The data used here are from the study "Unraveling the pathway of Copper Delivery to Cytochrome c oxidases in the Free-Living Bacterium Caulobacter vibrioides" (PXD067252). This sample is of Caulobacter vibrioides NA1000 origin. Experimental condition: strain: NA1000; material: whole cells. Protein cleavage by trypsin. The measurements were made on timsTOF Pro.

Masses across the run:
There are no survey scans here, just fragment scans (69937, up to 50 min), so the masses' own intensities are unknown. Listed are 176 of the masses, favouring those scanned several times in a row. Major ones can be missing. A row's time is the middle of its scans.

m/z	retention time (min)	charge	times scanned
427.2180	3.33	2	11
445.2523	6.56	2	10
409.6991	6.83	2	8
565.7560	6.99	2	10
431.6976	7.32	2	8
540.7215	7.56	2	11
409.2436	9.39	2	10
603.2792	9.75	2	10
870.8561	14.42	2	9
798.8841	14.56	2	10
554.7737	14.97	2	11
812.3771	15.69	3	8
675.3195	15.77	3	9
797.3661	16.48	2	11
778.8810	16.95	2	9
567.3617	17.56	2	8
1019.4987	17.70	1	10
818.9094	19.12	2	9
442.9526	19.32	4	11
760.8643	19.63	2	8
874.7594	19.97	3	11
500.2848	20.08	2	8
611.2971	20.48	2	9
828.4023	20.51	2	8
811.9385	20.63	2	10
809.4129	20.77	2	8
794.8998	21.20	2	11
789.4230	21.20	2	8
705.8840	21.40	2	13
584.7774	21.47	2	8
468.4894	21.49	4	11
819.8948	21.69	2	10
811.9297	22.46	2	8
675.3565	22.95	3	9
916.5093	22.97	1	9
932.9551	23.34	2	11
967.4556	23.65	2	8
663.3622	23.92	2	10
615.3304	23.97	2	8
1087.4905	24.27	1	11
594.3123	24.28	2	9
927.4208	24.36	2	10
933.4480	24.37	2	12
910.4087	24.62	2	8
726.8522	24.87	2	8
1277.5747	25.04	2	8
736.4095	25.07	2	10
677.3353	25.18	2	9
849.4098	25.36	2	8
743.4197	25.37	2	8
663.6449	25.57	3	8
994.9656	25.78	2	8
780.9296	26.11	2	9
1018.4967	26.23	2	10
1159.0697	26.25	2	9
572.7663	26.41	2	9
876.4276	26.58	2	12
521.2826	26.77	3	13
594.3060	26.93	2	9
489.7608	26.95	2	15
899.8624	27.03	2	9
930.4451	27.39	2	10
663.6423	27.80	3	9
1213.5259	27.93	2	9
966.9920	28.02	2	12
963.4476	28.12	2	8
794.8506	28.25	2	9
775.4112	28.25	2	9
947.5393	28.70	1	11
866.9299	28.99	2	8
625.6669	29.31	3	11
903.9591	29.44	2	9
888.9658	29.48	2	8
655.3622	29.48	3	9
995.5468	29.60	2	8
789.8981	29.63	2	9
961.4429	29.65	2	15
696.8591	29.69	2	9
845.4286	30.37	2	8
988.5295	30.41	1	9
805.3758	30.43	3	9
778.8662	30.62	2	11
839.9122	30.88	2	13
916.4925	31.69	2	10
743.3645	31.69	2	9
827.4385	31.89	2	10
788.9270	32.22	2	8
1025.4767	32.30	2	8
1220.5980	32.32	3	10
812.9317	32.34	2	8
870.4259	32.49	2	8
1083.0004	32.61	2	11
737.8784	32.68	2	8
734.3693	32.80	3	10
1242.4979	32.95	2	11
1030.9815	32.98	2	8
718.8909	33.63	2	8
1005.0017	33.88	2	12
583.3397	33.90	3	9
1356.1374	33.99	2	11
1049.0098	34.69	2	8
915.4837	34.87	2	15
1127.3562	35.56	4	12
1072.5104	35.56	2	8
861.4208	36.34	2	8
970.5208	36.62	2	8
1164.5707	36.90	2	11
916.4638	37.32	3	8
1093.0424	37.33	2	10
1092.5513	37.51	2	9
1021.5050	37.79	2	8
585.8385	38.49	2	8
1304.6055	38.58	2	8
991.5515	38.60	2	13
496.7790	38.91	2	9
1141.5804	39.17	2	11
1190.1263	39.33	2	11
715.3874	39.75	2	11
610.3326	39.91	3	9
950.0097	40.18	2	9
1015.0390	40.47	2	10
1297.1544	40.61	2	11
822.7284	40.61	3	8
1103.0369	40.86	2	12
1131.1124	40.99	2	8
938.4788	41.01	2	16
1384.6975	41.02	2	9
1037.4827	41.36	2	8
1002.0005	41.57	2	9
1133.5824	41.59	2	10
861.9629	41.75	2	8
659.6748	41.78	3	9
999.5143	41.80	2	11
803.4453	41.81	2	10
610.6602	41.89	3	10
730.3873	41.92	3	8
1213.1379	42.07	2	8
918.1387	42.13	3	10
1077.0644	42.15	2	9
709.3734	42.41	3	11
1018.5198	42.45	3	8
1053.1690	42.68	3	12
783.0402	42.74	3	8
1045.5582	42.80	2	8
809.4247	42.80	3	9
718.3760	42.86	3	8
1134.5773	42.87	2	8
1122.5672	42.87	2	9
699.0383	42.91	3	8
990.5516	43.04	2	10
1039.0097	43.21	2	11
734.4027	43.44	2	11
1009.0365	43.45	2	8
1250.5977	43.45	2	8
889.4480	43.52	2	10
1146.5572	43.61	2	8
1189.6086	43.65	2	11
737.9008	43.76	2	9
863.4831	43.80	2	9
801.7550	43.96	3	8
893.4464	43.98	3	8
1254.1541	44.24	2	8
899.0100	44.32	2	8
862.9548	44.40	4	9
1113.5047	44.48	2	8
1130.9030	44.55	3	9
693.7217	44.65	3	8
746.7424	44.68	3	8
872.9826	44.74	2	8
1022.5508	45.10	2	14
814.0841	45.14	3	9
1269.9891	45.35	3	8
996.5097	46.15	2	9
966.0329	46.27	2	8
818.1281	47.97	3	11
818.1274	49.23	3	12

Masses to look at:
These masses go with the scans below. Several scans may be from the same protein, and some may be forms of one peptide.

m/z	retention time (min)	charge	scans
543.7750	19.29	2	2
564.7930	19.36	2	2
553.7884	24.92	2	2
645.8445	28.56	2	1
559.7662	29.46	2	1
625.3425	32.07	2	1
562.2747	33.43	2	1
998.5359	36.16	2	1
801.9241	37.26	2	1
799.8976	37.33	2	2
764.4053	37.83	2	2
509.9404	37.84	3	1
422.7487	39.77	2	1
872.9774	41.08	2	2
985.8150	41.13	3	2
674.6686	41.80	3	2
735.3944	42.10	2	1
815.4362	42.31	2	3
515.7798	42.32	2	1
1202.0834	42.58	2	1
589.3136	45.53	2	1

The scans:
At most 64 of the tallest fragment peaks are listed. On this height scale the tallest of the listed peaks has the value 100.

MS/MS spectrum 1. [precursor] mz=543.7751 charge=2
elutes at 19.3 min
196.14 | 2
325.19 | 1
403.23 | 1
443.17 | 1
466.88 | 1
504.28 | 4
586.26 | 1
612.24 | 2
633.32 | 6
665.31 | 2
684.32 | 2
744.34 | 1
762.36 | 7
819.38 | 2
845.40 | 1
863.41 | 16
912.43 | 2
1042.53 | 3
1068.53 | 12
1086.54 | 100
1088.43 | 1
Likeliest peptide: no confident match

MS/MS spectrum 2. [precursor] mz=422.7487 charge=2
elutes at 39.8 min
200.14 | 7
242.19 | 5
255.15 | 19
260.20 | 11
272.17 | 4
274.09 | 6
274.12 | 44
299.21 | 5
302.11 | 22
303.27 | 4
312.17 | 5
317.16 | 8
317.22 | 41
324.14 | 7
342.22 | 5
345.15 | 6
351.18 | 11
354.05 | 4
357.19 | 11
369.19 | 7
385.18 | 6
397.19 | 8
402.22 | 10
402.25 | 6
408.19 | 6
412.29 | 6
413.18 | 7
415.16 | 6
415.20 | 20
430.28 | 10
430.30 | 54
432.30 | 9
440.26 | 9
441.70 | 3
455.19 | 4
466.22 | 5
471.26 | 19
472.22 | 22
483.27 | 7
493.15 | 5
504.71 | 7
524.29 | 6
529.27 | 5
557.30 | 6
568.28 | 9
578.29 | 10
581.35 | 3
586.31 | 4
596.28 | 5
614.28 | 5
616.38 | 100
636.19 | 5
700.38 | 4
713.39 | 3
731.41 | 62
Likeliest peptide: LDWLGLK
Confidence: very high, 99%
Next best: nothing close
Protein: Glutamate--tRNA ligase (gltX, Q9A721)
Fragment matches:
200.14 | 7 unknown
242.19 | 5 y2-H2O+
255.15 | 19 unknown
260.20 | 11 y2+
272.17 | 4 unknown
274.09 | 6 unknown
274.12 | 44 unknown
299.21 | 5 y3-H2O+
302.11 | 22 int. DW
303.27 | 4 unknown
312.17 | 5 unknown
317.16 | 8 unknown
317.22 | 41 y3+
324.14 | 7 unknown
342.22 | 5 unknown
345.15 | 6 unknown
351.18 | 11 unknown
354.05 | 4 unknown
357.19 | 11 int. WLG
369.19 | 7 unknown
385.18 | 6 unknown
397.19 | 8 b3-H2O+
402.22 | 10 unknown
402.25 | 6 unknown
408.19 | 6 unknown
412.29 | 6 y4-H2O+
413.18 | 7 unknown
415.16 | 6 unknown
415.20 | 20 b3+
430.28 | 10 unknown
430.30 | 54 y4+
432.30 | 9 unknown
440.26 | 9 unknown
441.70 | 3 unknown
455.19 | 4 unknown
466.22 | 5 unknown
471.26 | 19 unknown
472.22 | 22 unknown
483.27 | 7 unknown
493.15 | 5 unknown
504.71 | 7 unknown
524.29 | 6 unknown
529.27 | 5 unknown
557.30 | 6 unknown
568.28 | 9 unknown
578.29 | 10 unknown
581.35 | 3 unknown
586.31 | 4 unknown
596.28 | 5 unknown
614.28 | 5 unknown
616.38 | 100 y5+
636.19 | 5 unknown
700.38 | 4 unknown
713.39 | 3 y6-H2O+
731.41 | 62 y6+

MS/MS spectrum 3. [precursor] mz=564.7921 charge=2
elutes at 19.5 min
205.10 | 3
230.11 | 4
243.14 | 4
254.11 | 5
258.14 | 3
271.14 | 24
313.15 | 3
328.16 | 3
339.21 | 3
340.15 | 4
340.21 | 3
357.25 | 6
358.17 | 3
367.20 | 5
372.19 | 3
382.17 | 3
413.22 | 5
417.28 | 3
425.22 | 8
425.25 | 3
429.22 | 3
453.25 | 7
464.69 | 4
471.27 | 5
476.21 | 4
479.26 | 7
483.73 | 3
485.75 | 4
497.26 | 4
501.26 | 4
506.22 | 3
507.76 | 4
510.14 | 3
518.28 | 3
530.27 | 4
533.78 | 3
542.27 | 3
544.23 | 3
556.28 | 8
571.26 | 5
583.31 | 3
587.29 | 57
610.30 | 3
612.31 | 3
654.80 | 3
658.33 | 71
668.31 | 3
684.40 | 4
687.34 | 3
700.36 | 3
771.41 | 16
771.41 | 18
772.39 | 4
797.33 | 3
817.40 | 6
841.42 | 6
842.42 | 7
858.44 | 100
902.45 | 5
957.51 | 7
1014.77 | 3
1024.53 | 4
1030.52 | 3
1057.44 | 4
Likeliest peptide: NGVSLASNRPN
Confidence: very high, 99%
Next best: nothing close
Protein: Cell elongation specific D,D-transpeptidase (CCNA_01615, A0A0H3C8J0)
Fragment matches:
205.10 | 3 unknown
230.11 | 4 y2+
243.14 | 4 unknown
254.11 | 5 b3-NH3+
258.14 | 3 unknown
271.14 | 24 b3+
313.15 | 3 unknown
328.16 | 3 unknown
339.21 | 3 unknown
340.15 | 4 unknown
340.21 | 3 unknown
357.25 | 6 unknown
358.17 | 3 b4+
367.20 | 5 unknown
372.19 | 3 unknown
382.17 | 3 unknown
413.22 | 5 unknown
417.28 | 3 unknown
425.22 | 8 unknown
425.25 | 3 unknown
429.22 | 3 int. ASNR
453.25 | 7 b5-H2O+
464.69 | 4 unknown
471.27 | 5 unknown
476.21 | 4 unknown
479.26 | 7 y9++
483.73 | 3 unknown
485.75 | 4 unknown
497.26 | 4 unknown
501.26 | 4 unknown
506.22 | 3 unknown
507.76 | 4 y10++
510.14 | 3 unknown
518.28 | 3 unknown
530.27 | 4 unknown
533.78 | 3 unknown
542.27 | 3 unknown
544.23 | 3 unknown
556.28 | 8 prec-NH3++
571.26 | 5 unknown
583.31 | 3 unknown
587.29 | 57 y5+
610.30 | 3 unknown
612.31 | 3 b7-NH3+
654.80 | 3 unknown
658.33 | 71 y6+
668.31 | 3 unknown
684.40 | 4 unknown
687.34 | 3 unknown
700.36 | 3 unknown
771.41 | 16 unknown
771.41 | 18 y7+
772.39 | 4 unknown
797.33 | 3 unknown
817.40 | 6 unknown
841.42 | 6 y8-NH3+
842.42 | 7 unknown
858.44 | 100 y8+
902.45 | 5 unknown
957.51 | 7 y9+
1014.77 | 3 unknown
1024.53 | 4 unknown
1030.52 | 3 unknown
1057.44 | 4 unknown

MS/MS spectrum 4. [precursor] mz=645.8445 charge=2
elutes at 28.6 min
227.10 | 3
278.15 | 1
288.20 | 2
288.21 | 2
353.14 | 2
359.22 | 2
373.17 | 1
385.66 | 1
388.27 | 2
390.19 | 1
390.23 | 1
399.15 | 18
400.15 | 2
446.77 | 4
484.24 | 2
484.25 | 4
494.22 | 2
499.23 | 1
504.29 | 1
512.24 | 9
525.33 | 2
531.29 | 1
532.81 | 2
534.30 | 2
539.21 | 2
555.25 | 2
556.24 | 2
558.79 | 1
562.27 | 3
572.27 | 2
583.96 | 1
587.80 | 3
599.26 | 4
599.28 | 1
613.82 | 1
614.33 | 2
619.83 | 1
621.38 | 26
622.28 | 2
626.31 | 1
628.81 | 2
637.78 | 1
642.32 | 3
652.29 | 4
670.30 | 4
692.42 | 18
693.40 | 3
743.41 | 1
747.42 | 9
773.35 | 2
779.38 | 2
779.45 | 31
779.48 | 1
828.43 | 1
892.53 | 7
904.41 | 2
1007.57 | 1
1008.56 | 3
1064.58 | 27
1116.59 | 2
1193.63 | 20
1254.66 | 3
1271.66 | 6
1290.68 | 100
Likeliest peptide: PEGDLSAPHVIR
Confidence: very high, 99%
Next best: nothing close
Protein: Glutamate--tRNA ligase (gltX, Q9A721)
Fragment matches:
227.10 | 3 b2+
278.15 | 1 unknown
288.20 | 2 unknown
288.21 | 2 y2+
353.14 | 2 unknown
359.22 | 2 unknown
373.17 | 1 int. GDLS
385.66 | 1 unknown
388.27 | 2 unknown
390.19 | 1 unknown
390.23 | 1 y7++
399.15 | 18 b4+
400.15 | 2 unknown
446.77 | 4 y8++
484.24 | 2 a5+
484.25 | 4 unknown
494.22 | 2 b5-H2O+
499.23 | 1 unknown
504.29 | 1 y9++
512.24 | 9 b5+
525.33 | 2 unknown
531.29 | 1 unknown
532.81 | 2 unknown
534.30 | 2 unknown
539.21 | 2 unknown
555.25 | 2 unknown
556.24 | 2 unknown
558.79 | 1 b11++
562.27 | 3 unknown
572.27 | 2 unknown
583.96 | 1 unknown
587.80 | 3 unknown
599.26 | 4 b6+
599.28 | 1 unknown
613.82 | 1 unknown
614.33 | 2 unknown
619.83 | 1 unknown
621.38 | 26 y5+
622.28 | 2 unknown
626.31 | 1 unknown
628.81 | 2 unknown
637.78 | 1 unknown
642.32 | 3 unknown
652.29 | 4 b7-H2O+
670.30 | 4 b7+
692.42 | 18 y6+
693.40 | 3 unknown
743.41 | 1 unknown
747.42 | 9 unknown
773.35 | 2 unknown
779.38 | 2 unknown
779.45 | 31 y7+
779.48 | 1 unknown
828.43 | 1 unknown
892.53 | 7 y8+
904.41 | 2 b9+
1007.57 | 1 y9+
1008.56 | 3 unknown
1064.58 | 27 y10+
1116.59 | 2 unknown
1193.63 | 20 y11+
1254.66 | 3 unknown
1271.66 | 6 unknown
1290.68 | 100 prec+

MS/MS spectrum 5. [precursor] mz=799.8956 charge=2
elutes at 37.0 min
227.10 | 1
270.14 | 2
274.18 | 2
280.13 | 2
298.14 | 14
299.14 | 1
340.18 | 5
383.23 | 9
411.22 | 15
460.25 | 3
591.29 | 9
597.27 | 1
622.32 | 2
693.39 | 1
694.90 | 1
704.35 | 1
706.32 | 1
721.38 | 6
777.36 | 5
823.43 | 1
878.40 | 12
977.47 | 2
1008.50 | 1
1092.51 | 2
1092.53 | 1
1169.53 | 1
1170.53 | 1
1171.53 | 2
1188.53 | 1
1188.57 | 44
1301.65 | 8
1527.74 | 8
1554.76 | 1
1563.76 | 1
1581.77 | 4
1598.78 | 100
Likeliest peptide: APELPNVTADMGEVR
Confidence: very high, 99%
Next best: nothing close
Protein: Cell elongation specific D,D-transpeptidase (CCNA_01615, A0A0H3C8J0)
Fragment matches:
227.10 | 1 unknown
270.14 | 2 a3+
274.18 | 2 y2+
280.13 | 2 b3-H2O+
298.14 | 14 b3+
299.14 | 1 unknown
340.18 | 5 int. PEL
383.23 | 9 a4+
411.22 | 15 b4+
460.25 | 3 y4+
591.29 | 9 y5+
597.27 | 1 unknown
622.32 | 2 b6+
693.39 | 1 a7+
694.90 | 1 unknown
704.35 | 1 b7-NH3+
706.32 | 1 y6+
721.38 | 6 b7+
777.36 | 5 y7+
823.43 | 1 unknown
878.40 | 12 y8+
977.47 | 2 y9+
1008.50 | 1 b10+
1092.51 | 2 unknown
1092.53 | 1 unknown
1169.53 | 1 unknown
1170.53 | 1 unknown
1171.53 | 2 y11-NH3+
1188.53 | 1 unknown
1188.57 | 44 y11+
1301.65 | 8 y12+
1527.74 | 8 y14+
1554.76 | 1 unknown
1563.76 | 1 unknown
1581.77 | 4 unknown
1598.78 | 100 prec+

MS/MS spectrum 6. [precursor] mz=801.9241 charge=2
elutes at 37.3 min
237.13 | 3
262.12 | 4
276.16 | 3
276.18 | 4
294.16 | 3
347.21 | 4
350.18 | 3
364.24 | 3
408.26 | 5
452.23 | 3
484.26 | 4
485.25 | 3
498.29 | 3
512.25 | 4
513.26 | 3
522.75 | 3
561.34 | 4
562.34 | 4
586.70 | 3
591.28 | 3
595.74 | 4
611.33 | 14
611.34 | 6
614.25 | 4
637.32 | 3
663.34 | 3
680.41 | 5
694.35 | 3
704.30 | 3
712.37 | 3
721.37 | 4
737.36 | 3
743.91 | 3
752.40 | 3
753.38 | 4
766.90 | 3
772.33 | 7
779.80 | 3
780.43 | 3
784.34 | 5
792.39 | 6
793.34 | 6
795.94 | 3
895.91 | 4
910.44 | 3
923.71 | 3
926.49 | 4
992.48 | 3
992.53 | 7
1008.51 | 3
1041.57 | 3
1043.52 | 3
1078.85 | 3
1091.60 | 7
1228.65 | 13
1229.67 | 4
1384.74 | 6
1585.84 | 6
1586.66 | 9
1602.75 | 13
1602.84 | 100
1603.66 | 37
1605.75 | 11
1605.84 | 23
Likeliest peptide: AFGVHVTVAC[Carbamidomethyl]PGFIK
Confidence: very high, 99%
Next best: nothing close
Protein: D-xylose 1-dehydrogenase (CCNA_03279, A0A0H3CBY5)
Fragment matches:
237.13 | 3 unknown
262.12 | 4 unknown
276.16 | 3 unknown
276.18 | 4 unknown
294.16 | 3 unknown
347.21 | 4 unknown
350.18 | 3 unknown
364.24 | 3 unknown
408.26 | 5 unknown
452.23 | 3 unknown
484.26 | 4 a5+
485.25 | 3 unknown
498.29 | 3 unknown
512.25 | 4 b5+
513.26 | 3 unknown
522.75 | 3 unknown
561.34 | 4 y5+
562.34 | 4 unknown
586.70 | 3 unknown
591.28 | 3 unknown
595.74 | 4 unknown
611.33 | 14 b6+
611.34 | 6 unknown
614.25 | 4 unknown
637.32 | 3 unknown
663.34 | 3 b13-H2O++
680.41 | 5 unknown
694.35 | 3 unknown
704.30 | 3 unknown
712.37 | 3 b7+
721.37 | 4 y6+
737.36 | 3 unknown
743.91 | 3 unknown
752.40 | 3 unknown
753.38 | 4 unknown
766.90 | 3 unknown
772.33 | 7 unknown
779.80 | 3 unknown
780.43 | 3 unknown
784.34 | 5 unknown
792.39 | 6 y7+
793.34 | 6 unknown
795.94 | 3 unknown
895.91 | 4 unknown
910.44 | 3 unknown
923.71 | 3 unknown
926.49 | 4 unknown
992.48 | 3 unknown
992.53 | 7 y9+
1008.51 | 3 unknown
1041.57 | 3 unknown
1043.52 | 3 unknown
1078.85 | 3 unknown
1091.60 | 7 y10+
1228.65 | 13 y11+
1229.67 | 4 unknown
1384.74 | 6 y13+
1585.84 | 6 unknown
1586.66 | 9 unknown
1602.75 | 13 unknown
1602.84 | 100 prec+
1603.66 | 37 unknown
1605.75 | 11 unknown
1605.84 | 23 unknown

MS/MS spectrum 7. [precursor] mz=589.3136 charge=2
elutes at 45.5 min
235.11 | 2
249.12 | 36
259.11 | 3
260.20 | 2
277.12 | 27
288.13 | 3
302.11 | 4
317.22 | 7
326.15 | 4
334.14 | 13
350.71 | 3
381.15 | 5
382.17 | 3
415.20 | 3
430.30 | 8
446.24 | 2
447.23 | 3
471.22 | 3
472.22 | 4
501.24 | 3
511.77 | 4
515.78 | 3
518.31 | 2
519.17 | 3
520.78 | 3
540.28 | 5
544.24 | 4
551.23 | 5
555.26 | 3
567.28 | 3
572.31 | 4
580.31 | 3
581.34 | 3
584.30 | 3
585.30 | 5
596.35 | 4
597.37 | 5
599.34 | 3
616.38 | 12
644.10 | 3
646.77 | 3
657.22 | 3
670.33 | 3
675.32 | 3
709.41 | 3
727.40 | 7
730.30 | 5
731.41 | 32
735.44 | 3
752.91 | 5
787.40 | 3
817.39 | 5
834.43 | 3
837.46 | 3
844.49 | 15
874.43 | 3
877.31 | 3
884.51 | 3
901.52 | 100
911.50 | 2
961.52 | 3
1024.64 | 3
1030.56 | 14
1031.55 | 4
Compared with scan 2, the neutral mass is about 333.13 Da heavier. Shared peaks include scan 2's y2+, y3+, y4+, y5+ and y6+.
Likeliest peptide: FEGLDWLGLK
Confidence: very high, 99%
Next best: nothing close
Protein: Glutamate--tRNA ligase (gltX, Q9A721)
Fragment matches:
235.11 | 2 unknown
249.12 | 36 a2+
259.11 | 3 b2-H2O+
260.20 | 2 y2+
277.12 | 27 b2+
288.13 | 3 unknown
302.11 | 4 unknown
317.22 | 7 y3+
326.15 | 4 unknown
334.14 | 13 b3+
350.71 | 3 unknown
381.15 | 5 unknown
382.17 | 3 unknown
415.20 | 3 int. LDW
430.30 | 8 y4+
446.24 | 2 unknown
447.23 | 3 b4+
471.22 | 3 unknown
472.22 | 4 int. GLDW
501.24 | 3 unknown
511.77 | 4 unknown
515.78 | 3 y9++
518.31 | 2 unknown
519.17 | 3 unknown
520.78 | 3 unknown
540.28 | 5 unknown
544.24 | 4 b5-H2O+
551.23 | 5 unknown
555.26 | 3 unknown
567.28 | 3 unknown
572.31 | 4 unknown
580.31 | 3 prec-H2O++
581.34 | 3 unknown
584.30 | 3 unknown
585.30 | 5 unknown
596.35 | 4 unknown
597.37 | 5 unknown
599.34 | 3 unknown
616.38 | 12 y5+
644.10 | 3 unknown
646.77 | 3 unknown
657.22 | 3 unknown
670.33 | 3 unknown
675.32 | 3 unknown
709.41 | 3 unknown
727.40 | 7 unknown
730.30 | 5 unknown
731.41 | 32 y6+
735.44 | 3 unknown
752.91 | 5 unknown
787.40 | 3 unknown
817.39 | 5 unknown
834.43 | 3 unknown
837.46 | 3 unknown
844.49 | 15 y7+
874.43 | 3 unknown
877.31 | 3 unknown
884.51 | 3 unknown
901.52 | 100 y8+
911.50 | 2 unknown
961.52 | 3 unknown
1024.64 | 3 unknown
1030.56 | 14 y9+
1031.55 | 4 unknown

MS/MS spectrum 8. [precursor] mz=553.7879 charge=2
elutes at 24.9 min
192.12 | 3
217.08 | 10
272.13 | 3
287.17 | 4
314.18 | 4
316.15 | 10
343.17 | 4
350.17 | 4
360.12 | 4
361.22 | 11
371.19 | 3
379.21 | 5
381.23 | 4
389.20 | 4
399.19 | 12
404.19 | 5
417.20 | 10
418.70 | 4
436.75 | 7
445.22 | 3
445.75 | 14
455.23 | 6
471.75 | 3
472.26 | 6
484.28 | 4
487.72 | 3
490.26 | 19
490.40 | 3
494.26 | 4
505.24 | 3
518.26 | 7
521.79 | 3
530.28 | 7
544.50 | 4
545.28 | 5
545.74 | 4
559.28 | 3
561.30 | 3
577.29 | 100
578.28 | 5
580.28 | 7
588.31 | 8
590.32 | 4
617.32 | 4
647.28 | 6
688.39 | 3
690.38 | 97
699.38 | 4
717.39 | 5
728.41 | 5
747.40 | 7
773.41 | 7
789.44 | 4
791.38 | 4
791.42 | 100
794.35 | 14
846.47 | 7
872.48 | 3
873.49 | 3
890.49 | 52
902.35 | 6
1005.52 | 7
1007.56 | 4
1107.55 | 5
Likeliest peptide: TDVTLSESVR
Confidence: very high, 99%
Next best: nothing close
Protein: D-xylose 1-dehydrogenase (CCNA_03279, A0A0H3CBY5)
Fragment matches:
192.12 | 3 unknown
217.08 | 10 b2+
272.13 | 3 unknown
287.17 | 4 unknown
314.18 | 4 unknown
316.15 | 10 b3+
343.17 | 4 unknown
350.17 | 4 unknown
360.12 | 4 unknown
361.22 | 11 y3+
371.19 | 3 unknown
379.21 | 5 unknown
381.23 | 4 unknown
389.20 | 4 a4+
399.19 | 12 b4-H2O+
404.19 | 5 unknown
417.20 | 10 b4+
418.70 | 4 unknown
436.75 | 7 y8-H2O++
445.22 | 3 unknown
445.75 | 14 y8++
455.23 | 6 unknown
471.75 | 3 unknown
472.26 | 6 y4-H2O+
484.28 | 4 unknown
487.72 | 3 unknown
490.26 | 19 y4+
490.40 | 3 unknown
494.26 | 4 y9-H2O++
505.24 | 3 unknown
518.26 | 7 unknown
521.79 | 3 unknown
530.28 | 7 b5+
544.50 | 4 unknown
545.28 | 5 prec-NH3++
545.74 | 4 unknown
559.28 | 3 y5-H2O+
561.30 | 3 unknown
577.29 | 100 y5+
578.28 | 5 unknown
580.28 | 7 unknown
588.31 | 8 unknown
590.32 | 4 unknown
617.32 | 4 b6+
647.28 | 6 unknown
688.39 | 3 unknown
690.38 | 97 y6+
699.38 | 4 unknown
717.39 | 5 unknown
728.41 | 5 unknown
747.40 | 7 unknown
773.41 | 7 y7-H2O+
789.44 | 4 unknown
791.38 | 4 unknown
791.42 | 100 y7+
794.35 | 14 unknown
846.47 | 7 unknown
872.48 | 3 y8-H2O+
873.49 | 3 y8-H2O+ isotope
890.49 | 52 y8+
902.35 | 6 unknown
1005.52 | 7 y9+
1007.56 | 4 unknown
1107.55 | 5 unknown

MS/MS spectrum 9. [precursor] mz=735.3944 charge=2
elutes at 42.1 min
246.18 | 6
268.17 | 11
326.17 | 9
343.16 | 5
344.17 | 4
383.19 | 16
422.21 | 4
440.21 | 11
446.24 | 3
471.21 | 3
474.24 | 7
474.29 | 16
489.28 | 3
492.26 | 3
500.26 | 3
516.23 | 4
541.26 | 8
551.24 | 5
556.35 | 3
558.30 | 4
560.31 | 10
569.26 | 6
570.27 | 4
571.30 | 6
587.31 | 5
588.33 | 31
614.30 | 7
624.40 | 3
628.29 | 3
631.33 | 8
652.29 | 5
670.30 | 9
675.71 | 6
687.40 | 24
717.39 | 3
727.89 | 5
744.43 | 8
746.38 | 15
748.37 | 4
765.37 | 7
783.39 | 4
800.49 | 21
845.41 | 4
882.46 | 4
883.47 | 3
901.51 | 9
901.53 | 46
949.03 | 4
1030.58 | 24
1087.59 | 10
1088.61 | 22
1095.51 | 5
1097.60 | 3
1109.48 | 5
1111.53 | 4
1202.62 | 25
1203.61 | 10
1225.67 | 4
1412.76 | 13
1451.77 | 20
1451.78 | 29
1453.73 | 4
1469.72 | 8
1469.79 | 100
Likeliest peptide: GPLDGETLVNDLVK
Confidence: very high, 99%
Next best: nothing close
Protein: Glutamate--tRNA ligase (gltX, Q9A721)
Fragment matches:
246.18 | 6 y2+
268.17 | 11 b3+
326.17 | 9 int. PLD
343.16 | 5 int. NDL
344.17 | 4 unknown
383.19 | 16 b4+
422.21 | 4 b5-H2O+
440.21 | 11 b5+
446.24 | 3 unknown
471.21 | 3 unknown
474.24 | 7 unknown
474.29 | 16 y4+
489.28 | 3 unknown
492.26 | 3 unknown
500.26 | 3 unknown
516.23 | 4 unknown
541.26 | 8 unknown
551.24 | 5 b6-H2O+
556.35 | 3 unknown
558.30 | 4 unknown
560.31 | 10 unknown
569.26 | 6 b6+
570.27 | 4 unknown
571.30 | 6 y5-NH3+
587.31 | 5 unknown
588.33 | 31 y5+
614.30 | 7 unknown
624.40 | 3 unknown
628.29 | 3 unknown
631.33 | 8 unknown
652.29 | 5 b7-H2O+
670.30 | 9 b7+
675.71 | 6 unknown
687.40 | 24 y6+
717.39 | 3 unknown
727.89 | 5 unknown
744.43 | 8 unknown
746.38 | 15 unknown
748.37 | 4 unknown
765.37 | 7 b8-H2O+
783.39 | 4 b8+
800.49 | 21 y7+
845.41 | 4 unknown
882.46 | 4 b9+
883.47 | 3 unknown
901.51 | 9 unknown
901.53 | 46 y8+
949.03 | 4 unknown
1030.58 | 24 y9+
1087.59 | 10 y10+
1088.61 | 22 unknown
1095.51 | 5 unknown
1097.60 | 3 unknown
1109.48 | 5 unknown
1111.53 | 4 b11+
1202.62 | 25 y11+
1203.61 | 10 unknown
1225.67 | 4 unknown
1412.76 | 13 y13+
1451.77 | 20 unknown
1451.78 | 29 unknown
1453.73 | 4 unknown
1469.72 | 8 unknown
1469.79 | 100 prec+

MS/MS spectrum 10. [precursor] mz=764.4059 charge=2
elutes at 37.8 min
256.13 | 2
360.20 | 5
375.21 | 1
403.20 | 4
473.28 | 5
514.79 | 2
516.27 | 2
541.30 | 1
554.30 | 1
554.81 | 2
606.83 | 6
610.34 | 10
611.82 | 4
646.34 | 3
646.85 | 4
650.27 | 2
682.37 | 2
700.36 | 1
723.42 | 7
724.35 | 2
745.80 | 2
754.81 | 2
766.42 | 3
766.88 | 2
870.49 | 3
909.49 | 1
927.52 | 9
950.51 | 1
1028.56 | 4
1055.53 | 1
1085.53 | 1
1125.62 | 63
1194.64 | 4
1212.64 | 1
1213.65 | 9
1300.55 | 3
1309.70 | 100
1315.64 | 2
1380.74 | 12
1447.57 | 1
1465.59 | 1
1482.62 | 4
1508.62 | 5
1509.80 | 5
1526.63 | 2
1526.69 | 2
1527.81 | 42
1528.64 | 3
Likeliest peptide: FAPSPTGFLHIGGAR
Confidence: very high, 99%
Next best: nothing close
Protein: Glutamate--tRNA ligase (gltX, Q9A721)
Fragment matches:
256.13 | 2 int. APS
360.20 | 5 y4+
375.21 | 1 a4+
403.20 | 4 b4+
473.28 | 5 y5+
514.79 | 2 y10++
516.27 | 2 unknown
541.30 | 1 unknown
554.30 | 1 y11-H2O++
554.81 | 2 y11-NH3++
606.83 | 6 y12++
610.34 | 10 y6+
611.82 | 4 unknown
646.34 | 3 y13-H2O++
646.85 | 4 y13-H2O++ isotope
650.27 | 2 unknown
682.37 | 2 y14-NH3++
700.36 | 1 unknown
723.42 | 7 y7+
724.35 | 2 unknown
745.80 | 2 unknown
754.81 | 2 unknown
766.42 | 3 unknown
766.88 | 2 unknown
870.49 | 3 y8+
909.49 | 1 unknown
927.52 | 9 y9+
950.51 | 1 unknown
1028.56 | 4 y10+
1055.53 | 1 b10+
1085.53 | 1 unknown
1125.62 | 63 y11+
1194.64 | 4 y12-H2O+
1212.64 | 1 y12+
1213.65 | 9 unknown
1300.55 | 3 unknown
1309.70 | 100 y13+
1315.64 | 2 unknown
1380.74 | 12 y14+
1447.57 | 1 unknown
1465.59 | 1 unknown
1482.62 | 4 unknown
1508.62 | 5 unknown
1509.80 | 5 unknown
1526.63 | 2 unknown
1526.69 | 2 unknown
1527.81 | 42 prec+
1528.64 | 3 unknown

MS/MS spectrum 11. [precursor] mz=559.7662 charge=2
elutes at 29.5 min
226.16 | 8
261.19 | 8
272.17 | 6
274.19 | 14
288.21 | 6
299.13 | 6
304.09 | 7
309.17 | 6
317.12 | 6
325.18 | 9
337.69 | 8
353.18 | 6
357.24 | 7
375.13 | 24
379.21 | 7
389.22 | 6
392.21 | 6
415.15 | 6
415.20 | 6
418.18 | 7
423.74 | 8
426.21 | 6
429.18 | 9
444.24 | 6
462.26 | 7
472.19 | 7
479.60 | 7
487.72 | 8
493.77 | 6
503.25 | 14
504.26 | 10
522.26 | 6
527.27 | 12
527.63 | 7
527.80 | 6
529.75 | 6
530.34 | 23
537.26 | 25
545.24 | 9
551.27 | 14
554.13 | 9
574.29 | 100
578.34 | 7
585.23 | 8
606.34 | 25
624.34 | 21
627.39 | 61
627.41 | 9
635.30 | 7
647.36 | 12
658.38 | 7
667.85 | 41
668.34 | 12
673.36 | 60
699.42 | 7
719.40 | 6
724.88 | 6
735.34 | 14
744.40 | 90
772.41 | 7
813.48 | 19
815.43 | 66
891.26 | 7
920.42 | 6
Likeliest peptide: N[Deamidated]GMAAVANDVR
Confidence: high, 95%
Next best: nothing close
Protein: Cell elongation specific D,D-transpeptidase (CCNA_01615, A0A0H3C8J0)
Fragment matches:
226.16 | 8 unknown
261.19 | 8 unknown
272.17 | 6 unknown
274.19 | 14 y2+
288.21 | 6 unknown
299.13 | 6 unknown
304.09 | 7 b3+
309.17 | 6 unknown
317.12 | 6 unknown
325.18 | 9 unknown
337.69 | 8 unknown
353.18 | 6 unknown
357.24 | 7 unknown
375.13 | 24 b4+
379.21 | 7 unknown
389.22 | 6 y3+
392.21 | 6 unknown
415.15 | 6 unknown
415.20 | 6 unknown
418.18 | 7 unknown
423.74 | 8 unknown
426.21 | 6 unknown
429.18 | 9 unknown
444.24 | 6 unknown
462.26 | 7 unknown
472.19 | 7 unknown
479.60 | 7 unknown
487.72 | 8 unknown
493.77 | 6 unknown
503.25 | 14 y4+
504.26 | 10 unknown
522.26 | 6 unknown
527.27 | 12 unknown
527.63 | 7 unknown
527.80 | 6 unknown
529.75 | 6 unknown
530.34 | 23 unknown
537.26 | 25 unknown
545.24 | 9 b6+
551.27 | 14 unknown
554.13 | 9 unknown
574.29 | 100 y5+
578.34 | 7 unknown
585.23 | 8 unknown
606.34 | 25 unknown
624.34 | 21 unknown
627.39 | 61 unknown
627.41 | 9 unknown
635.30 | 7 unknown
647.36 | 12 unknown
658.38 | 7 unknown
667.85 | 41 unknown
668.34 | 12 unknown
673.36 | 60 y6+
699.42 | 7 unknown
719.40 | 6 unknown
724.88 | 6 unknown
735.34 | 14 unknown
744.40 | 90 y7+
772.41 | 7 unknown
813.48 | 19 unknown
815.43 | 66 y8+
891.26 | 7 unknown
920.42 | 6 unknown

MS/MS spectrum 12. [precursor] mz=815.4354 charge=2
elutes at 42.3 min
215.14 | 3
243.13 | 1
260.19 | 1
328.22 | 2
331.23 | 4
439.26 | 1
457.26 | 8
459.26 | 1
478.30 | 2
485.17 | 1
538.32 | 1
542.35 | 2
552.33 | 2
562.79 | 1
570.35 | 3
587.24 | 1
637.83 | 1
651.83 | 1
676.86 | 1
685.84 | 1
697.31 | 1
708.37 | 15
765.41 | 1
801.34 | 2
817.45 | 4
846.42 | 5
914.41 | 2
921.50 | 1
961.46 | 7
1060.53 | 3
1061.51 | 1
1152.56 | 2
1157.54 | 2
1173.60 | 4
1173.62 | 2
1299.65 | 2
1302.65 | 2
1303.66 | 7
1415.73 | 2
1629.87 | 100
Likeliest peptide: TILELVDHC[Carbamidomethyl]AFALK
Confidence: very high, 99%
Next best: nothing close
Protein: Glutamate--tRNA ligase (gltX, Q9A721)
Fragment matches:
215.14 | 3 b2+
243.13 | 1 unknown
260.19 | 1 unknown
328.22 | 2 b3+
331.23 | 4 y3+
439.26 | 1 b4-H2O+
457.26 | 8 b4+
459.26 | 1 unknown
478.30 | 2 y4+
485.17 | 1 unknown
538.32 | 1 unknown
542.35 | 2 unknown
552.33 | 2 b5-H2O+
562.79 | 1 unknown
570.35 | 3 b5+
587.24 | 1 unknown
637.83 | 1 unknown
651.83 | 1 y11++
676.86 | 1 unknown
685.84 | 1 b12++
697.31 | 1 unknown
708.37 | 15 y12++
765.41 | 1 unknown
801.34 | 2 unknown
817.45 | 4 unknown
846.42 | 5 y7+
914.41 | 2 unknown
921.50 | 1 b8+
961.46 | 7 y8+
1060.53 | 3 y9+
1061.51 | 1 unknown
1152.56 | 2 b10+
1157.54 | 2 unknown
1173.60 | 4 unknown
1173.62 | 2 y10+
1299.65 | 2 b11+
1302.65 | 2 y11+
1303.66 | 7 unknown
1415.73 | 2 y12+
1629.87 | 100 prec+

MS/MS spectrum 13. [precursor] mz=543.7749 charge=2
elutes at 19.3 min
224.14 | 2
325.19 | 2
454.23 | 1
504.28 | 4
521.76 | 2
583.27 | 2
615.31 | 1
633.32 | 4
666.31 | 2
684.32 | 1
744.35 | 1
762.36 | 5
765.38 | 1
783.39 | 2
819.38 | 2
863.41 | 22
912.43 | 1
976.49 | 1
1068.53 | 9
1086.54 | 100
Likeliest peptide: no reliable match

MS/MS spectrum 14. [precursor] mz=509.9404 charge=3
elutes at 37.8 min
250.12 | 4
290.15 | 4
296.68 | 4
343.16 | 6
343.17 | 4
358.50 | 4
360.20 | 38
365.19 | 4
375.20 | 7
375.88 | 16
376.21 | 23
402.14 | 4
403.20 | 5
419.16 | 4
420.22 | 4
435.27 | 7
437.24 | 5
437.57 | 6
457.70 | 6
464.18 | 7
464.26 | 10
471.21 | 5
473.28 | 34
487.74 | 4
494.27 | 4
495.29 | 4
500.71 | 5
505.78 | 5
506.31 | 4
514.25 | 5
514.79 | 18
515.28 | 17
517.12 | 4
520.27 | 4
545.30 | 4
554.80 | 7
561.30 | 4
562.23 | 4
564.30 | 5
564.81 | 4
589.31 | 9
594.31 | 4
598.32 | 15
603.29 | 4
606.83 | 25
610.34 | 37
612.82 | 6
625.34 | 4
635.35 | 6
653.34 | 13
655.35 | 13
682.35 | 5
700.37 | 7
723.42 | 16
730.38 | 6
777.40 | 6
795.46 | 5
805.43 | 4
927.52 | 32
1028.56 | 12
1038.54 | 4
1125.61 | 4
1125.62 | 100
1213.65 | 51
The same neutral mass as scan 10, in a different charge state and at about the same time. The peaks in common include that scan's y5+, y6+, y7+, y9+, y10+, y10++, y11+ and y12++.
Likeliest peptide: FAPSPTGFLHIGGAR
Confidence: very high, 99%
Next best: nothing close
Protein: Glutamate--tRNA ligase (gltX, Q9A721)
Fragment matches:
250.12 | 4 unknown
290.15 | 4 unknown
296.68 | 4 unknown
343.16 | 6 unknown
343.17 | 4 unknown
358.50 | 4 unknown
360.20 | 38 y4+
365.19 | 4 int. HIGG
375.20 | 7 a4+
375.88 | 16 unknown
376.21 | 23 unknown
402.14 | 4 unknown
403.20 | 5 b4+
419.16 | 4 unknown
420.22 | 4 unknown
435.27 | 7 unknown
437.24 | 5 y13+++
437.57 | 6 y13+++ isotope
457.70 | 6 unknown
464.18 | 7 unknown
464.26 | 10 y9++
471.21 | 5 unknown
473.28 | 34 y5+
487.74 | 4 unknown
494.27 | 4 unknown
495.29 | 4 unknown
500.71 | 5 unknown
505.78 | 5 y10-H2O++
506.31 | 4 unknown
514.25 | 5 unknown
514.79 | 18 y10++
515.28 | 17 unknown
517.12 | 4 unknown
520.27 | 4 unknown
545.30 | 4 unknown
554.80 | 7 y11-NH3++
561.30 | 4 unknown
562.23 | 4 unknown
564.30 | 5 unknown
564.81 | 4 unknown
589.31 | 9 unknown
594.31 | 4 unknown
598.32 | 15 y12-NH3++
603.29 | 4 unknown
606.83 | 25 y12++
610.34 | 37 y6+
612.82 | 6 unknown
625.34 | 4 unknown
635.35 | 6 unknown
653.34 | 13 int. PTGFLH
655.35 | 13 y13++
682.35 | 5 y14-NH3++
700.37 | 7 unknown
723.42 | 16 y7+
730.38 | 6 unknown
777.40 | 6 unknown
795.46 | 5 unknown
805.43 | 4 unknown
927.52 | 32 y9+
1028.56 | 12 y10+
1038.54 | 4 unknown
1125.61 | 4 unknown
1125.62 | 100 y11+
1213.65 | 51 unknown

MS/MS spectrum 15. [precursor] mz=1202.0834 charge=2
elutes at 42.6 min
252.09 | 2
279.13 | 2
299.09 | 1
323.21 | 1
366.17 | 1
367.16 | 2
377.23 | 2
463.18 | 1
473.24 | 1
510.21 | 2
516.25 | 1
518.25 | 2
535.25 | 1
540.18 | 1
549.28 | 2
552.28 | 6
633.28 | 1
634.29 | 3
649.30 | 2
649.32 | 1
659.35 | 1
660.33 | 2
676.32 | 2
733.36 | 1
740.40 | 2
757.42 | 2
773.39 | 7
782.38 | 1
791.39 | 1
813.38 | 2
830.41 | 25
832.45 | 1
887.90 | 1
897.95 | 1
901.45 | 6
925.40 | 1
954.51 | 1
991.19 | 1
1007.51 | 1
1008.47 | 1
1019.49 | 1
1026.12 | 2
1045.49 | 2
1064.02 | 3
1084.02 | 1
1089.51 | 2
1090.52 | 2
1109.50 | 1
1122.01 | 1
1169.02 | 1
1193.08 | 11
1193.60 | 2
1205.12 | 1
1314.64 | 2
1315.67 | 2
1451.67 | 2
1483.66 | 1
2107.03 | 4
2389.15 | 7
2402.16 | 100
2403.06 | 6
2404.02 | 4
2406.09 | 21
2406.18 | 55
Likeliest peptide: QGFGHIVNVASGFGMAPGPVNSPY
Confidence: high, 90%
Next best: nothing close
Protein: D-xylose 1-dehydrogenase (CCNA_03279, A0A0H3CBY5)
Fragment matches:
252.09 | 2 unknown
279.13 | 2 y2+
299.09 | 1 unknown
323.21 | 1 unknown
366.17 | 1 y3+
367.16 | 2 unknown
377.23 | 2 unknown
463.18 | 1 y4-NH3+
473.24 | 1 unknown
510.21 | 2 b5-NH3+
516.25 | 1 unknown
518.25 | 2 unknown
535.25 | 1 unknown
540.18 | 1 unknown
549.28 | 2 unknown
552.28 | 6 int. PGPVNS
633.28 | 1 unknown
634.29 | 3 unknown
649.30 | 2 unknown
649.32 | 1 b13-NH3++
659.35 | 1 unknown
660.33 | 2 unknown
676.32 | 2 y6+
733.36 | 1 y7+
740.40 | 2 unknown
757.42 | 2 unknown
773.39 | 7 unknown
782.38 | 1 unknown
791.39 | 1 unknown
813.38 | 2 y8-NH3+
830.41 | 25 y8+
832.45 | 1 unknown
887.90 | 1 unknown
897.95 | 1 unknown
901.45 | 6 y9+
925.40 | 1 unknown
954.51 | 1 unknown
991.19 | 1 unknown
1007.51 | 1 y20++
1008.47 | 1 unknown
1019.49 | 1 b21++
1026.12 | 2 unknown
1045.49 | 2 unknown
1064.02 | 3 unknown
1084.02 | 1 unknown
1089.51 | 2 y11+
1090.52 | 2 unknown
1109.50 | 1 unknown
1122.01 | 1 unknown
1169.02 | 1 unknown
1193.08 | 11 prec-H2O++
1193.60 | 2 prec-NH3++
1205.12 | 1 unknown
1314.64 | 2 b13+
1315.67 | 2 unknown
1451.67 | 2 y15+
1483.66 | 1 unknown
2107.03 | 4 b22-H2O+
2389.15 | 7 unknown
2402.16 | 100 unknown
2403.06 | 6 unknown
2404.02 | 4 unknown
2406.09 | 21 unknown
2406.18 | 55 unknown

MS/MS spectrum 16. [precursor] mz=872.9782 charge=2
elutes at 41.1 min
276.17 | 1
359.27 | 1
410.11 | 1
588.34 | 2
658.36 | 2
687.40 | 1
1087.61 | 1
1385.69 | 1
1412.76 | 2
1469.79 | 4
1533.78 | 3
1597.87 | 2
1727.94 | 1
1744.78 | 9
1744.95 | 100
Against scan 9, the neutral mass is about 275.17 Da heavier. The peaks in common include that scan's y5+, y6+, y10+ and y13+. Moved by the same mass: that scan's b4+ to 658.36 (b6+ here).
Likeliest peptide: FKGPLDGETLVNDLVK
Confidence: high, 90%
Next best: nothing close
Protein: Glutamate--tRNA ligase (gltX, Q9A721)
Fragment matches:
276.17 | 1 b2+
359.27 | 1 y3+
410.11 | 1 unknown
588.34 | 2 y5+
658.36 | 2 b6+
687.40 | 1 y6+
1087.61 | 1 y10+
1385.69 | 1 unknown
1412.76 | 2 y13+
1469.79 | 4 y14+
1533.78 | 3 unknown
1597.87 | 2 y15+
1727.94 | 1 unknown
1744.78 | 9 unknown
1744.95 | 100 prec+

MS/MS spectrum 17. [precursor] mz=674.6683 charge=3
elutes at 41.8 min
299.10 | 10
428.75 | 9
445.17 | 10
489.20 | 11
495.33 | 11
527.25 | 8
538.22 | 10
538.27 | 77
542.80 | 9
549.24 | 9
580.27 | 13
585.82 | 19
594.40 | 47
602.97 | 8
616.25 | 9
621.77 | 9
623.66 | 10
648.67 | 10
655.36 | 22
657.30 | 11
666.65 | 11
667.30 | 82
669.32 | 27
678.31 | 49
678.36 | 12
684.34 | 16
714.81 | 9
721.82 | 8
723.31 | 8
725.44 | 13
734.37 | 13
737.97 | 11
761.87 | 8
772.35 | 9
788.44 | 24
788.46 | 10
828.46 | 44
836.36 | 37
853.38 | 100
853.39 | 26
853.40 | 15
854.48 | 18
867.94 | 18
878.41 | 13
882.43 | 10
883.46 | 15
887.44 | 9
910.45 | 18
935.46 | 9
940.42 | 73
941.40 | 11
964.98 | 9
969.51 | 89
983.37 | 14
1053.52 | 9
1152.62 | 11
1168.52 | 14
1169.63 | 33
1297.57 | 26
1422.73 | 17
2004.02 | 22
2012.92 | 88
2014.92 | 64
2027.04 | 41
Likeliest peptide: KAPVVVMEDLSWEEFSR
Confidence: very high, 99%
Next best: nothing close
Protein: Cell elongation specific D,D-transpeptidase (CCNA_01615, A0A0H3C8J0)
Fragment matches:
299.10 | 10 unknown
428.75 | 9 unknown
445.17 | 10 int. WEE
489.20 | 11 int. MEDL
495.33 | 11 b5+
527.25 | 8 y8++
538.22 | 10 unknown
538.27 | 77 y4+
542.80 | 9 unknown
549.24 | 9 unknown
580.27 | 13 unknown
585.82 | 19 unknown
594.40 | 47 b6+
602.97 | 8 unknown
616.25 | 9 unknown
621.77 | 9 unknown
623.66 | 10 unknown
648.67 | 10 unknown
655.36 | 22 unknown
657.30 | 11 unknown
666.65 | 11 unknown
667.30 | 82 y5+
669.32 | 27 unknown
678.31 | 49 unknown
678.36 | 12 b12++
684.34 | 16 unknown
714.81 | 9 y11++
721.82 | 8 unknown
723.31 | 8 unknown
725.44 | 13 b7+
734.37 | 13 b13-NH3++
737.97 | 11 unknown
761.87 | 8 unknown
772.35 | 9 unknown
788.44 | 24 unknown
788.46 | 10 unknown
828.46 | 44 unknown
836.36 | 37 y6-NH3+
853.38 | 100 y6+
853.39 | 26 unknown
853.40 | 15 unknown
854.48 | 18 b8+
867.94 | 18 unknown
878.41 | 13 unknown
882.43 | 10 unknown
883.46 | 15 unknown
887.44 | 9 unknown
910.45 | 18 unknown
935.46 | 9 unknown
940.42 | 73 y7+
941.40 | 11 unknown
964.98 | 9 unknown
969.51 | 89 b9+
983.37 | 14 unknown
1053.52 | 9 y8+
1152.62 | 11 unknown
1168.52 | 14 y9+
1169.63 | 33 b11+
1297.57 | 26 y10+
1422.73 | 17 unknown
2004.02 | 22 unknown
2012.92 | 88 unknown
2014.92 | 64 unknown
2027.04 | 41 unknown

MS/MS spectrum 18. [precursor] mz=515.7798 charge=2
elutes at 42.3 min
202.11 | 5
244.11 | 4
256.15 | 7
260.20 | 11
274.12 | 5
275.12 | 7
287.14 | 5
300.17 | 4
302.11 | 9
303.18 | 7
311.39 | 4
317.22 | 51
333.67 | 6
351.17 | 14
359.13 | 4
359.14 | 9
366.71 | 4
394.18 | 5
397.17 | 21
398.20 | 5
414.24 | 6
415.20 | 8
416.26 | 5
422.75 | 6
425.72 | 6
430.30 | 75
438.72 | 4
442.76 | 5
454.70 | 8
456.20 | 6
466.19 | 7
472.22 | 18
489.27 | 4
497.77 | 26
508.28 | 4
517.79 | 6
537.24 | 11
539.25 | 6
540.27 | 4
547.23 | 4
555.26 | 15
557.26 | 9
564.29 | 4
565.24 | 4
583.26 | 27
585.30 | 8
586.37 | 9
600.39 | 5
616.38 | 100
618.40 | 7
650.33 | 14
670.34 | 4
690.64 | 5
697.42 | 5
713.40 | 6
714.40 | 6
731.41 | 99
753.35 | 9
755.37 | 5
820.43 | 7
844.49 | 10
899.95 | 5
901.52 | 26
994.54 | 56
Against scan 7, this peptide measures about 147.07 Da lighter. Shared peaks include scan 7's y2+, y3+, y4+, y5+, y6+, y7+ and y8+.
Likeliest peptide: EGLDWLGLK
Confidence: very high, 99%
Next best: nothing close
Protein: Glutamate--tRNA ligase (gltX, Q9A721)
Fragment matches:
202.11 | 5 unknown
244.11 | 4 unknown
256.15 | 7 unknown
260.20 | 11 y2+
274.12 | 5 int. DW-CO
275.12 | 7 unknown
287.14 | 5 unknown
300.17 | 4 int. WL
302.11 | 9 int. DW
303.18 | 7 unknown
311.39 | 4 unknown
317.22 | 51 y3+
333.67 | 6 unknown
351.17 | 14 unknown
359.13 | 4 unknown
359.14 | 9 unknown
366.71 | 4 unknown
394.18 | 5 unknown
397.17 | 21 b4-H2O+
398.20 | 5 unknown
414.24 | 6 y7-NH3++
415.20 | 8 int. LDW
416.26 | 5 unknown
422.75 | 6 y7++
425.72 | 6 unknown
430.30 | 75 y4+
438.72 | 4 unknown
442.76 | 5 unknown
454.70 | 8 unknown
456.20 | 6 unknown
466.19 | 7 unknown
472.22 | 18 int. GLDW
489.27 | 4 unknown
497.77 | 26 unknown
508.28 | 4 unknown
517.79 | 6 unknown
537.24 | 11 unknown
539.25 | 6 unknown
540.27 | 4 unknown
547.23 | 4 unknown
555.26 | 15 unknown
557.26 | 9 unknown
564.29 | 4 unknown
565.24 | 4 unknown
583.26 | 27 b5-H2O+
585.30 | 8 unknown
586.37 | 9 unknown
600.39 | 5 unknown
616.38 | 100 y5+
618.40 | 7 unknown
650.33 | 14 unknown
670.34 | 4 unknown
690.64 | 5 unknown
697.42 | 5 unknown
713.40 | 6 y6-H2O+
714.40 | 6 unknown
731.41 | 99 y6+
753.35 | 9 b7-H2O+
755.37 | 5 unknown
820.43 | 7 unknown
844.49 | 10 y7+
899.95 | 5 unknown
901.52 | 26 y8+
994.54 | 56 unknown

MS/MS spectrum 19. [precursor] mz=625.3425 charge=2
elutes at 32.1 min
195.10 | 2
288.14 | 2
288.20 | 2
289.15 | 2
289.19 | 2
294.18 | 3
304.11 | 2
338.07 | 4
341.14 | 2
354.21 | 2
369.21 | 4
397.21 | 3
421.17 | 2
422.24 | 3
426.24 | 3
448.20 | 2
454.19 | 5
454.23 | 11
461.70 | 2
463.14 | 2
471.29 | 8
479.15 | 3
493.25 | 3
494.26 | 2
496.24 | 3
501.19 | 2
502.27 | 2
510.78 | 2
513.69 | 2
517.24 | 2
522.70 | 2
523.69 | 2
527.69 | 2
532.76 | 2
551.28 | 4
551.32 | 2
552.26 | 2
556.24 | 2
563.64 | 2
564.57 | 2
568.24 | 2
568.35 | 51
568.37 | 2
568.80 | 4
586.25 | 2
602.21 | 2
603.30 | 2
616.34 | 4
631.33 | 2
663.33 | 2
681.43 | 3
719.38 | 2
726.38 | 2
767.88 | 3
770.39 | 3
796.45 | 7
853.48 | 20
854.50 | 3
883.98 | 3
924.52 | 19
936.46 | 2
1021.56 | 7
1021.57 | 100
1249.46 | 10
Likeliest peptide: LDPAGDIPPVAGK
Confidence: very high, 99%
Next best: nothing close
Protein: Cell elongation specific D,D-transpeptidase (CCNA_01615, A0A0H3C8J0)
Fragment matches:
195.10 | 2 unknown
288.14 | 2 unknown
288.20 | 2 unknown
289.15 | 2 unknown
289.19 | 2 unknown
294.18 | 3 unknown
304.11 | 2 unknown
338.07 | 4 unknown
341.14 | 2 unknown
354.21 | 2 unknown
369.21 | 4 a4+
397.21 | 3 b4+
421.17 | 2 unknown
422.24 | 3 unknown
426.24 | 3 a5+
448.20 | 2 unknown
454.19 | 5 unknown
454.23 | 11 b5+
461.70 | 2 unknown
463.14 | 2 unknown
471.29 | 8 y5+
479.15 | 3 unknown
493.25 | 3 unknown
494.26 | 2 unknown
496.24 | 3 unknown
501.19 | 2 unknown
502.27 | 2 unknown
510.78 | 2 unknown
513.69 | 2 unknown
517.24 | 2 unknown
522.70 | 2 unknown
523.69 | 2 unknown
527.69 | 2 unknown
532.76 | 2 unknown
551.28 | 4 int. PAGDIP
551.32 | 2 y6-NH3+
552.26 | 2 unknown
556.24 | 2 unknown
563.64 | 2 unknown
564.57 | 2 unknown
568.24 | 2 unknown
568.35 | 51 y6+
568.37 | 2 unknown
568.80 | 4 y12++
586.25 | 2 unknown
602.21 | 2 unknown
603.30 | 2 unknown
616.34 | 4 prec-H2O++
631.33 | 2 unknown
663.33 | 2 unknown
681.43 | 3 y7+
719.38 | 2 unknown
726.38 | 2 unknown
767.88 | 3 unknown
770.39 | 3 unknown
796.45 | 7 y8+
853.48 | 20 y9+
854.50 | 3 unknown
883.98 | 3 unknown
924.52 | 19 y10+
936.46 | 2 unknown
1021.56 | 7 unknown
1021.57 | 100 y11+
1249.46 | 10 unknown

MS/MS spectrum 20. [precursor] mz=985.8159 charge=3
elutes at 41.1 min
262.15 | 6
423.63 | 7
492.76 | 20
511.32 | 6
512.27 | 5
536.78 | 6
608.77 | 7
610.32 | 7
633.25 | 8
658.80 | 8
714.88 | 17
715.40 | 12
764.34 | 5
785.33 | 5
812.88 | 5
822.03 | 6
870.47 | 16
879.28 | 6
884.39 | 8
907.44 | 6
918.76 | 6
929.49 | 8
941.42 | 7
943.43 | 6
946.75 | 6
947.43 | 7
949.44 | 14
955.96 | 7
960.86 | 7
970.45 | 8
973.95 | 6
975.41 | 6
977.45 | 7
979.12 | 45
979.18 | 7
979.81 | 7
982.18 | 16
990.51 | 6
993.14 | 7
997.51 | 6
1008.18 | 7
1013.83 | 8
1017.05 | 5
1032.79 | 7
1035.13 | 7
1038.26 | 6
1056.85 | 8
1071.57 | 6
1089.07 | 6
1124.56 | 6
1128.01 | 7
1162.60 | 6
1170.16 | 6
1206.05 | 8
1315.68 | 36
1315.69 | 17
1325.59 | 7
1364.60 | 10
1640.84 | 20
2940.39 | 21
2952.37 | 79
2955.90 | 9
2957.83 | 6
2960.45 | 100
Likeliest peptide: SIGDMERPAGSDVPDLPFSPEHLAYVR
Confidence: high, 90%
Next best: nothing close
Protein: Cell elongation specific D,D-transpeptidase (CCNA_01615, A0A0H3C8J0)
Fragment matches:
262.15 | 6 unknown
423.63 | 7 unknown
492.76 | 20 y8++
511.32 | 6 unknown
512.27 | 5 unknown
536.78 | 6 unknown
608.77 | 7 b12++
610.32 | 7 unknown
633.25 | 8 b6+
658.80 | 8 unknown
714.88 | 17 y12++
715.40 | 12 unknown
764.34 | 5 b15++
785.33 | 5 unknown
812.88 | 5 unknown
822.03 | 6 unknown
870.47 | 16 y15++
879.28 | 6 unknown
884.39 | 8 unknown
907.44 | 6 unknown
918.76 | 6 unknown
929.49 | 8 unknown
941.42 | 7 unknown
943.43 | 6 unknown
946.75 | 6 unknown
947.43 | 7 unknown
949.44 | 14 unknown
955.96 | 7 unknown
960.86 | 7 unknown
970.45 | 8 unknown
973.95 | 6 unknown
975.41 | 6 unknown
977.45 | 7 b19-H2O++
979.12 | 45 unknown
979.18 | 7 unknown
979.81 | 7 prec-H2O+++
982.18 | 16 unknown
990.51 | 6 unknown
993.14 | 7 unknown
997.51 | 6 unknown
1008.18 | 7 unknown
1013.83 | 8 unknown
1017.05 | 5 unknown
1032.79 | 7 unknown
1035.13 | 7 unknown
1038.26 | 6 unknown
1056.85 | 8 unknown
1071.57 | 6 y9+
1089.07 | 6 unknown
1124.56 | 6 unknown
1128.01 | 7 unknown
1162.60 | 6 unknown
1170.16 | 6 unknown
1206.05 | 8 unknown
1315.68 | 36 y11+
1315.69 | 17 unknown
1325.59 | 7 unknown
1364.60 | 10 unknown
1640.84 | 20 y14+
2940.39 | 21 unknown
2952.37 | 79 unknown
2955.90 | 9 unknown
2957.83 | 6 unknown
2960.45 | 100 unknown

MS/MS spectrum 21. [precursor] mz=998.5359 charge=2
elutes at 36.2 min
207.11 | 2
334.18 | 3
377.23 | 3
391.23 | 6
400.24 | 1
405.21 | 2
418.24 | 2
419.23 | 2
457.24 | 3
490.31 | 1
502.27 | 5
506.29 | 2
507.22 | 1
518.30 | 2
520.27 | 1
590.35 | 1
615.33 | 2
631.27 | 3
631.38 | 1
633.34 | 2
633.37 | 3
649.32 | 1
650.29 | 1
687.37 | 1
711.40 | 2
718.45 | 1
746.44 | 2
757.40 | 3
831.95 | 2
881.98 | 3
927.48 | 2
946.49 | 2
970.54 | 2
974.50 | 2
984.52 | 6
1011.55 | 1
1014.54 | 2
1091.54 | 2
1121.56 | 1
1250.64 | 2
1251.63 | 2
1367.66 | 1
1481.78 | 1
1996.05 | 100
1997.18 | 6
Likeliest peptide: YAVSVIIEHGGLGGATAGAPR
Confidence: high, 90%
Next best: nothing close
Protein: Cell elongation specific D,D-transpeptidase (CCNA_01615, A0A0H3C8J0)
Fragment matches:
207.11 | 2 a2+
334.18 | 3 b3+
377.23 | 3 unknown
391.23 | 6 unknown
400.24 | 1 y4+
405.21 | 2 unknown
418.24 | 2 unknown
419.23 | 2 unknown
457.24 | 3 unknown
490.31 | 1 unknown
502.27 | 5 b5-H2O+
506.29 | 2 unknown
507.22 | 1 unknown
518.30 | 2 unknown
520.27 | 1 b5+
590.35 | 1 unknown
615.33 | 2 unknown
631.27 | 3 unknown
631.38 | 1 unknown
633.34 | 2 unknown
633.37 | 3 b6+
649.32 | 1 unknown
650.29 | 1 unknown
687.37 | 1 unknown
711.40 | 2 unknown
718.45 | 1 a7+
746.44 | 2 b7+
757.40 | 3 y9+
831.95 | 2 y18++
881.98 | 3 unknown
927.48 | 2 y11+
946.49 | 2 unknown
970.54 | 2 unknown
974.50 | 2 unknown
984.52 | 6 y12+
1011.55 | 1 unknown
1014.54 | 2 unknown
1091.54 | 2 unknown
1121.56 | 1 y13+
1250.64 | 2 y14+
1251.63 | 2 unknown
1367.66 | 1 unknown
1481.78 | 1 unknown
1996.05 | 100 prec+
1997.18 | 6 unknown

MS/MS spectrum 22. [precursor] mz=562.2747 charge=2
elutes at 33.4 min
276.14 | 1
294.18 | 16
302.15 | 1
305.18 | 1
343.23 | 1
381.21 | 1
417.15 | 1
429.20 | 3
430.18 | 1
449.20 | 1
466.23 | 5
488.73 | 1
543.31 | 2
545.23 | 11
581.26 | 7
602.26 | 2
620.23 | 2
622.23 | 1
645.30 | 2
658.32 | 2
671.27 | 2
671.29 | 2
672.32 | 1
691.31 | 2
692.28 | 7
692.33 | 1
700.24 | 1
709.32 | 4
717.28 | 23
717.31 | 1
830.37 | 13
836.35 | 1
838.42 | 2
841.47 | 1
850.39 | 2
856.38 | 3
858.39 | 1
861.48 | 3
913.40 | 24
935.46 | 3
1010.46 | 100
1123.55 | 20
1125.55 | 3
Likeliest peptide: IPGFQDGDFK
Confidence: very high, 99%
Next best: nothing close
Protein: Glutathione S-transferase (CCNA_02167, A0A0H3C9Q2)
Fragment matches:
276.14 | 1 unknown
294.18 | 16 y2+
302.15 | 1 unknown
305.18 | 1 unknown
343.23 | 1 unknown
381.21 | 1 unknown
417.15 | 1 unknown
429.20 | 3 unknown
430.18 | 1 unknown
449.20 | 1 y4-NH3+
466.23 | 5 y4+
488.73 | 1 unknown
543.31 | 2 unknown
545.23 | 11 int. PGFQD
581.26 | 7 y5+
602.26 | 2 int. PGFQDG
620.23 | 2 unknown
622.23 | 1 unknown
645.30 | 2 unknown
658.32 | 2 b6+
671.27 | 2 unknown
671.29 | 2 unknown
672.32 | 1 unknown
691.31 | 2 y6-H2O+
692.28 | 7 y6-NH3+
692.33 | 1 unknown
700.24 | 1 unknown
709.32 | 4 y6+
717.28 | 23 unknown
717.31 | 1 unknown
830.37 | 13 b8+
836.35 | 1 unknown
838.42 | 2 unknown
841.47 | 1 unknown
850.39 | 2 unknown
856.38 | 3 y7+
858.39 | 1 unknown
861.48 | 3 unknown
913.40 | 24 y8+
935.46 | 3 unknown
1010.46 | 100 y9+
1123.55 | 20 prec+
1125.55 | 3 unknown

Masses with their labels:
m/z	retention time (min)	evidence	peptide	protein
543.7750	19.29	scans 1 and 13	unassigned	-
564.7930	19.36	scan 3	NGVSLASNRPN	Cell elongation specific D,D-transpeptidase (A0A0H3C8J0)
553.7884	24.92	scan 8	TDVTLSESVR	D-xylose 1-dehydrogenase (A0A0H3CBY5)
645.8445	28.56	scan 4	PEGDLSAPHVIR	gltX
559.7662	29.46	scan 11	N[Deamidated]GMAAVANDVR	Cell elongation specific D,D-transpeptidase (A0A0H3C8J0)
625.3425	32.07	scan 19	LDPAGDIPPVAGK	Cell elongation specific D,D-transpeptidase (A0A0H3C8J0)
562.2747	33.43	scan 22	IPGFQDGDFK	Glutathione S-transferase (A0A0H3C9Q2)
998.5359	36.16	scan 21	YAVSVIIEHGGLGGATAGAPR	Cell elongation specific D,D-transpeptidase (A0A0H3C8J0)
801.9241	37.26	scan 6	AFGVHVTVAC[Carbamidomethyl]PGFIK	D-xylose 1-dehydrogenase (A0A0H3CBY5)
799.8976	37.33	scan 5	APELPNVTADMGEVR	Cell elongation specific D,D-transpeptidase (A0A0H3C8J0)
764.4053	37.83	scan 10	FAPSPTGFLHIGGAR	gltX
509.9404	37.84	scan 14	FAPSPTGFLHIGGAR	gltX
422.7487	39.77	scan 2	LDWLGLK	gltX
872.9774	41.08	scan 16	FKGPLDGETLVNDLVK	gltX
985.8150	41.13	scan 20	SIGDMERPAGSDVPDLPFSPEHLAYVR	Cell elongation specific D,D-transpeptidase (A0A0H3C8J0)
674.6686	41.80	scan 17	KAPVVVMEDLSWEEFSR	Cell elongation specific D,D-transpeptidase (A0A0H3C8J0)
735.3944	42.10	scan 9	GPLDGETLVNDLVK	gltX
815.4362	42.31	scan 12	TILELVDHC[Carbamidomethyl]AFALK	gltX
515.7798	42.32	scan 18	EGLDWLGLK	gltX
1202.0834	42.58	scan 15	QGFGHIVNVASGFGMAPGPVNSPY	D-xylose 1-dehydrogenase (A0A0H3CBY5)
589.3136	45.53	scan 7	FEGLDWLGLK	gltX

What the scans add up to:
- Scans 2, 4, 7, 9, 10, 12, 14, 16 and 18: 8 peptides of Glutamate--tRNA ligase (gltX, Q9A721). These scans cover residues 13-27, 64-73, 133-160 and 358-371 of its 470 residues.
- Scans 3, 5, 11, 17, 19, 20 and 21: 7 peptides of Cell elongation specific D,D-transpeptidase (CCNA_01615, A0A0H3C8J0). These scans cover residues 76-86, 130-146, 151-165, 242-254, 494-531 and 591-611 of its 672 residues.
- Scans 6, 8 and 15: 3 peptides of D-xylose 1-dehydrogenase (CCNA_03279, A0A0H3CBY5). These scans cover residues 64-73, 134-157 and 177-191 of its 278 residues.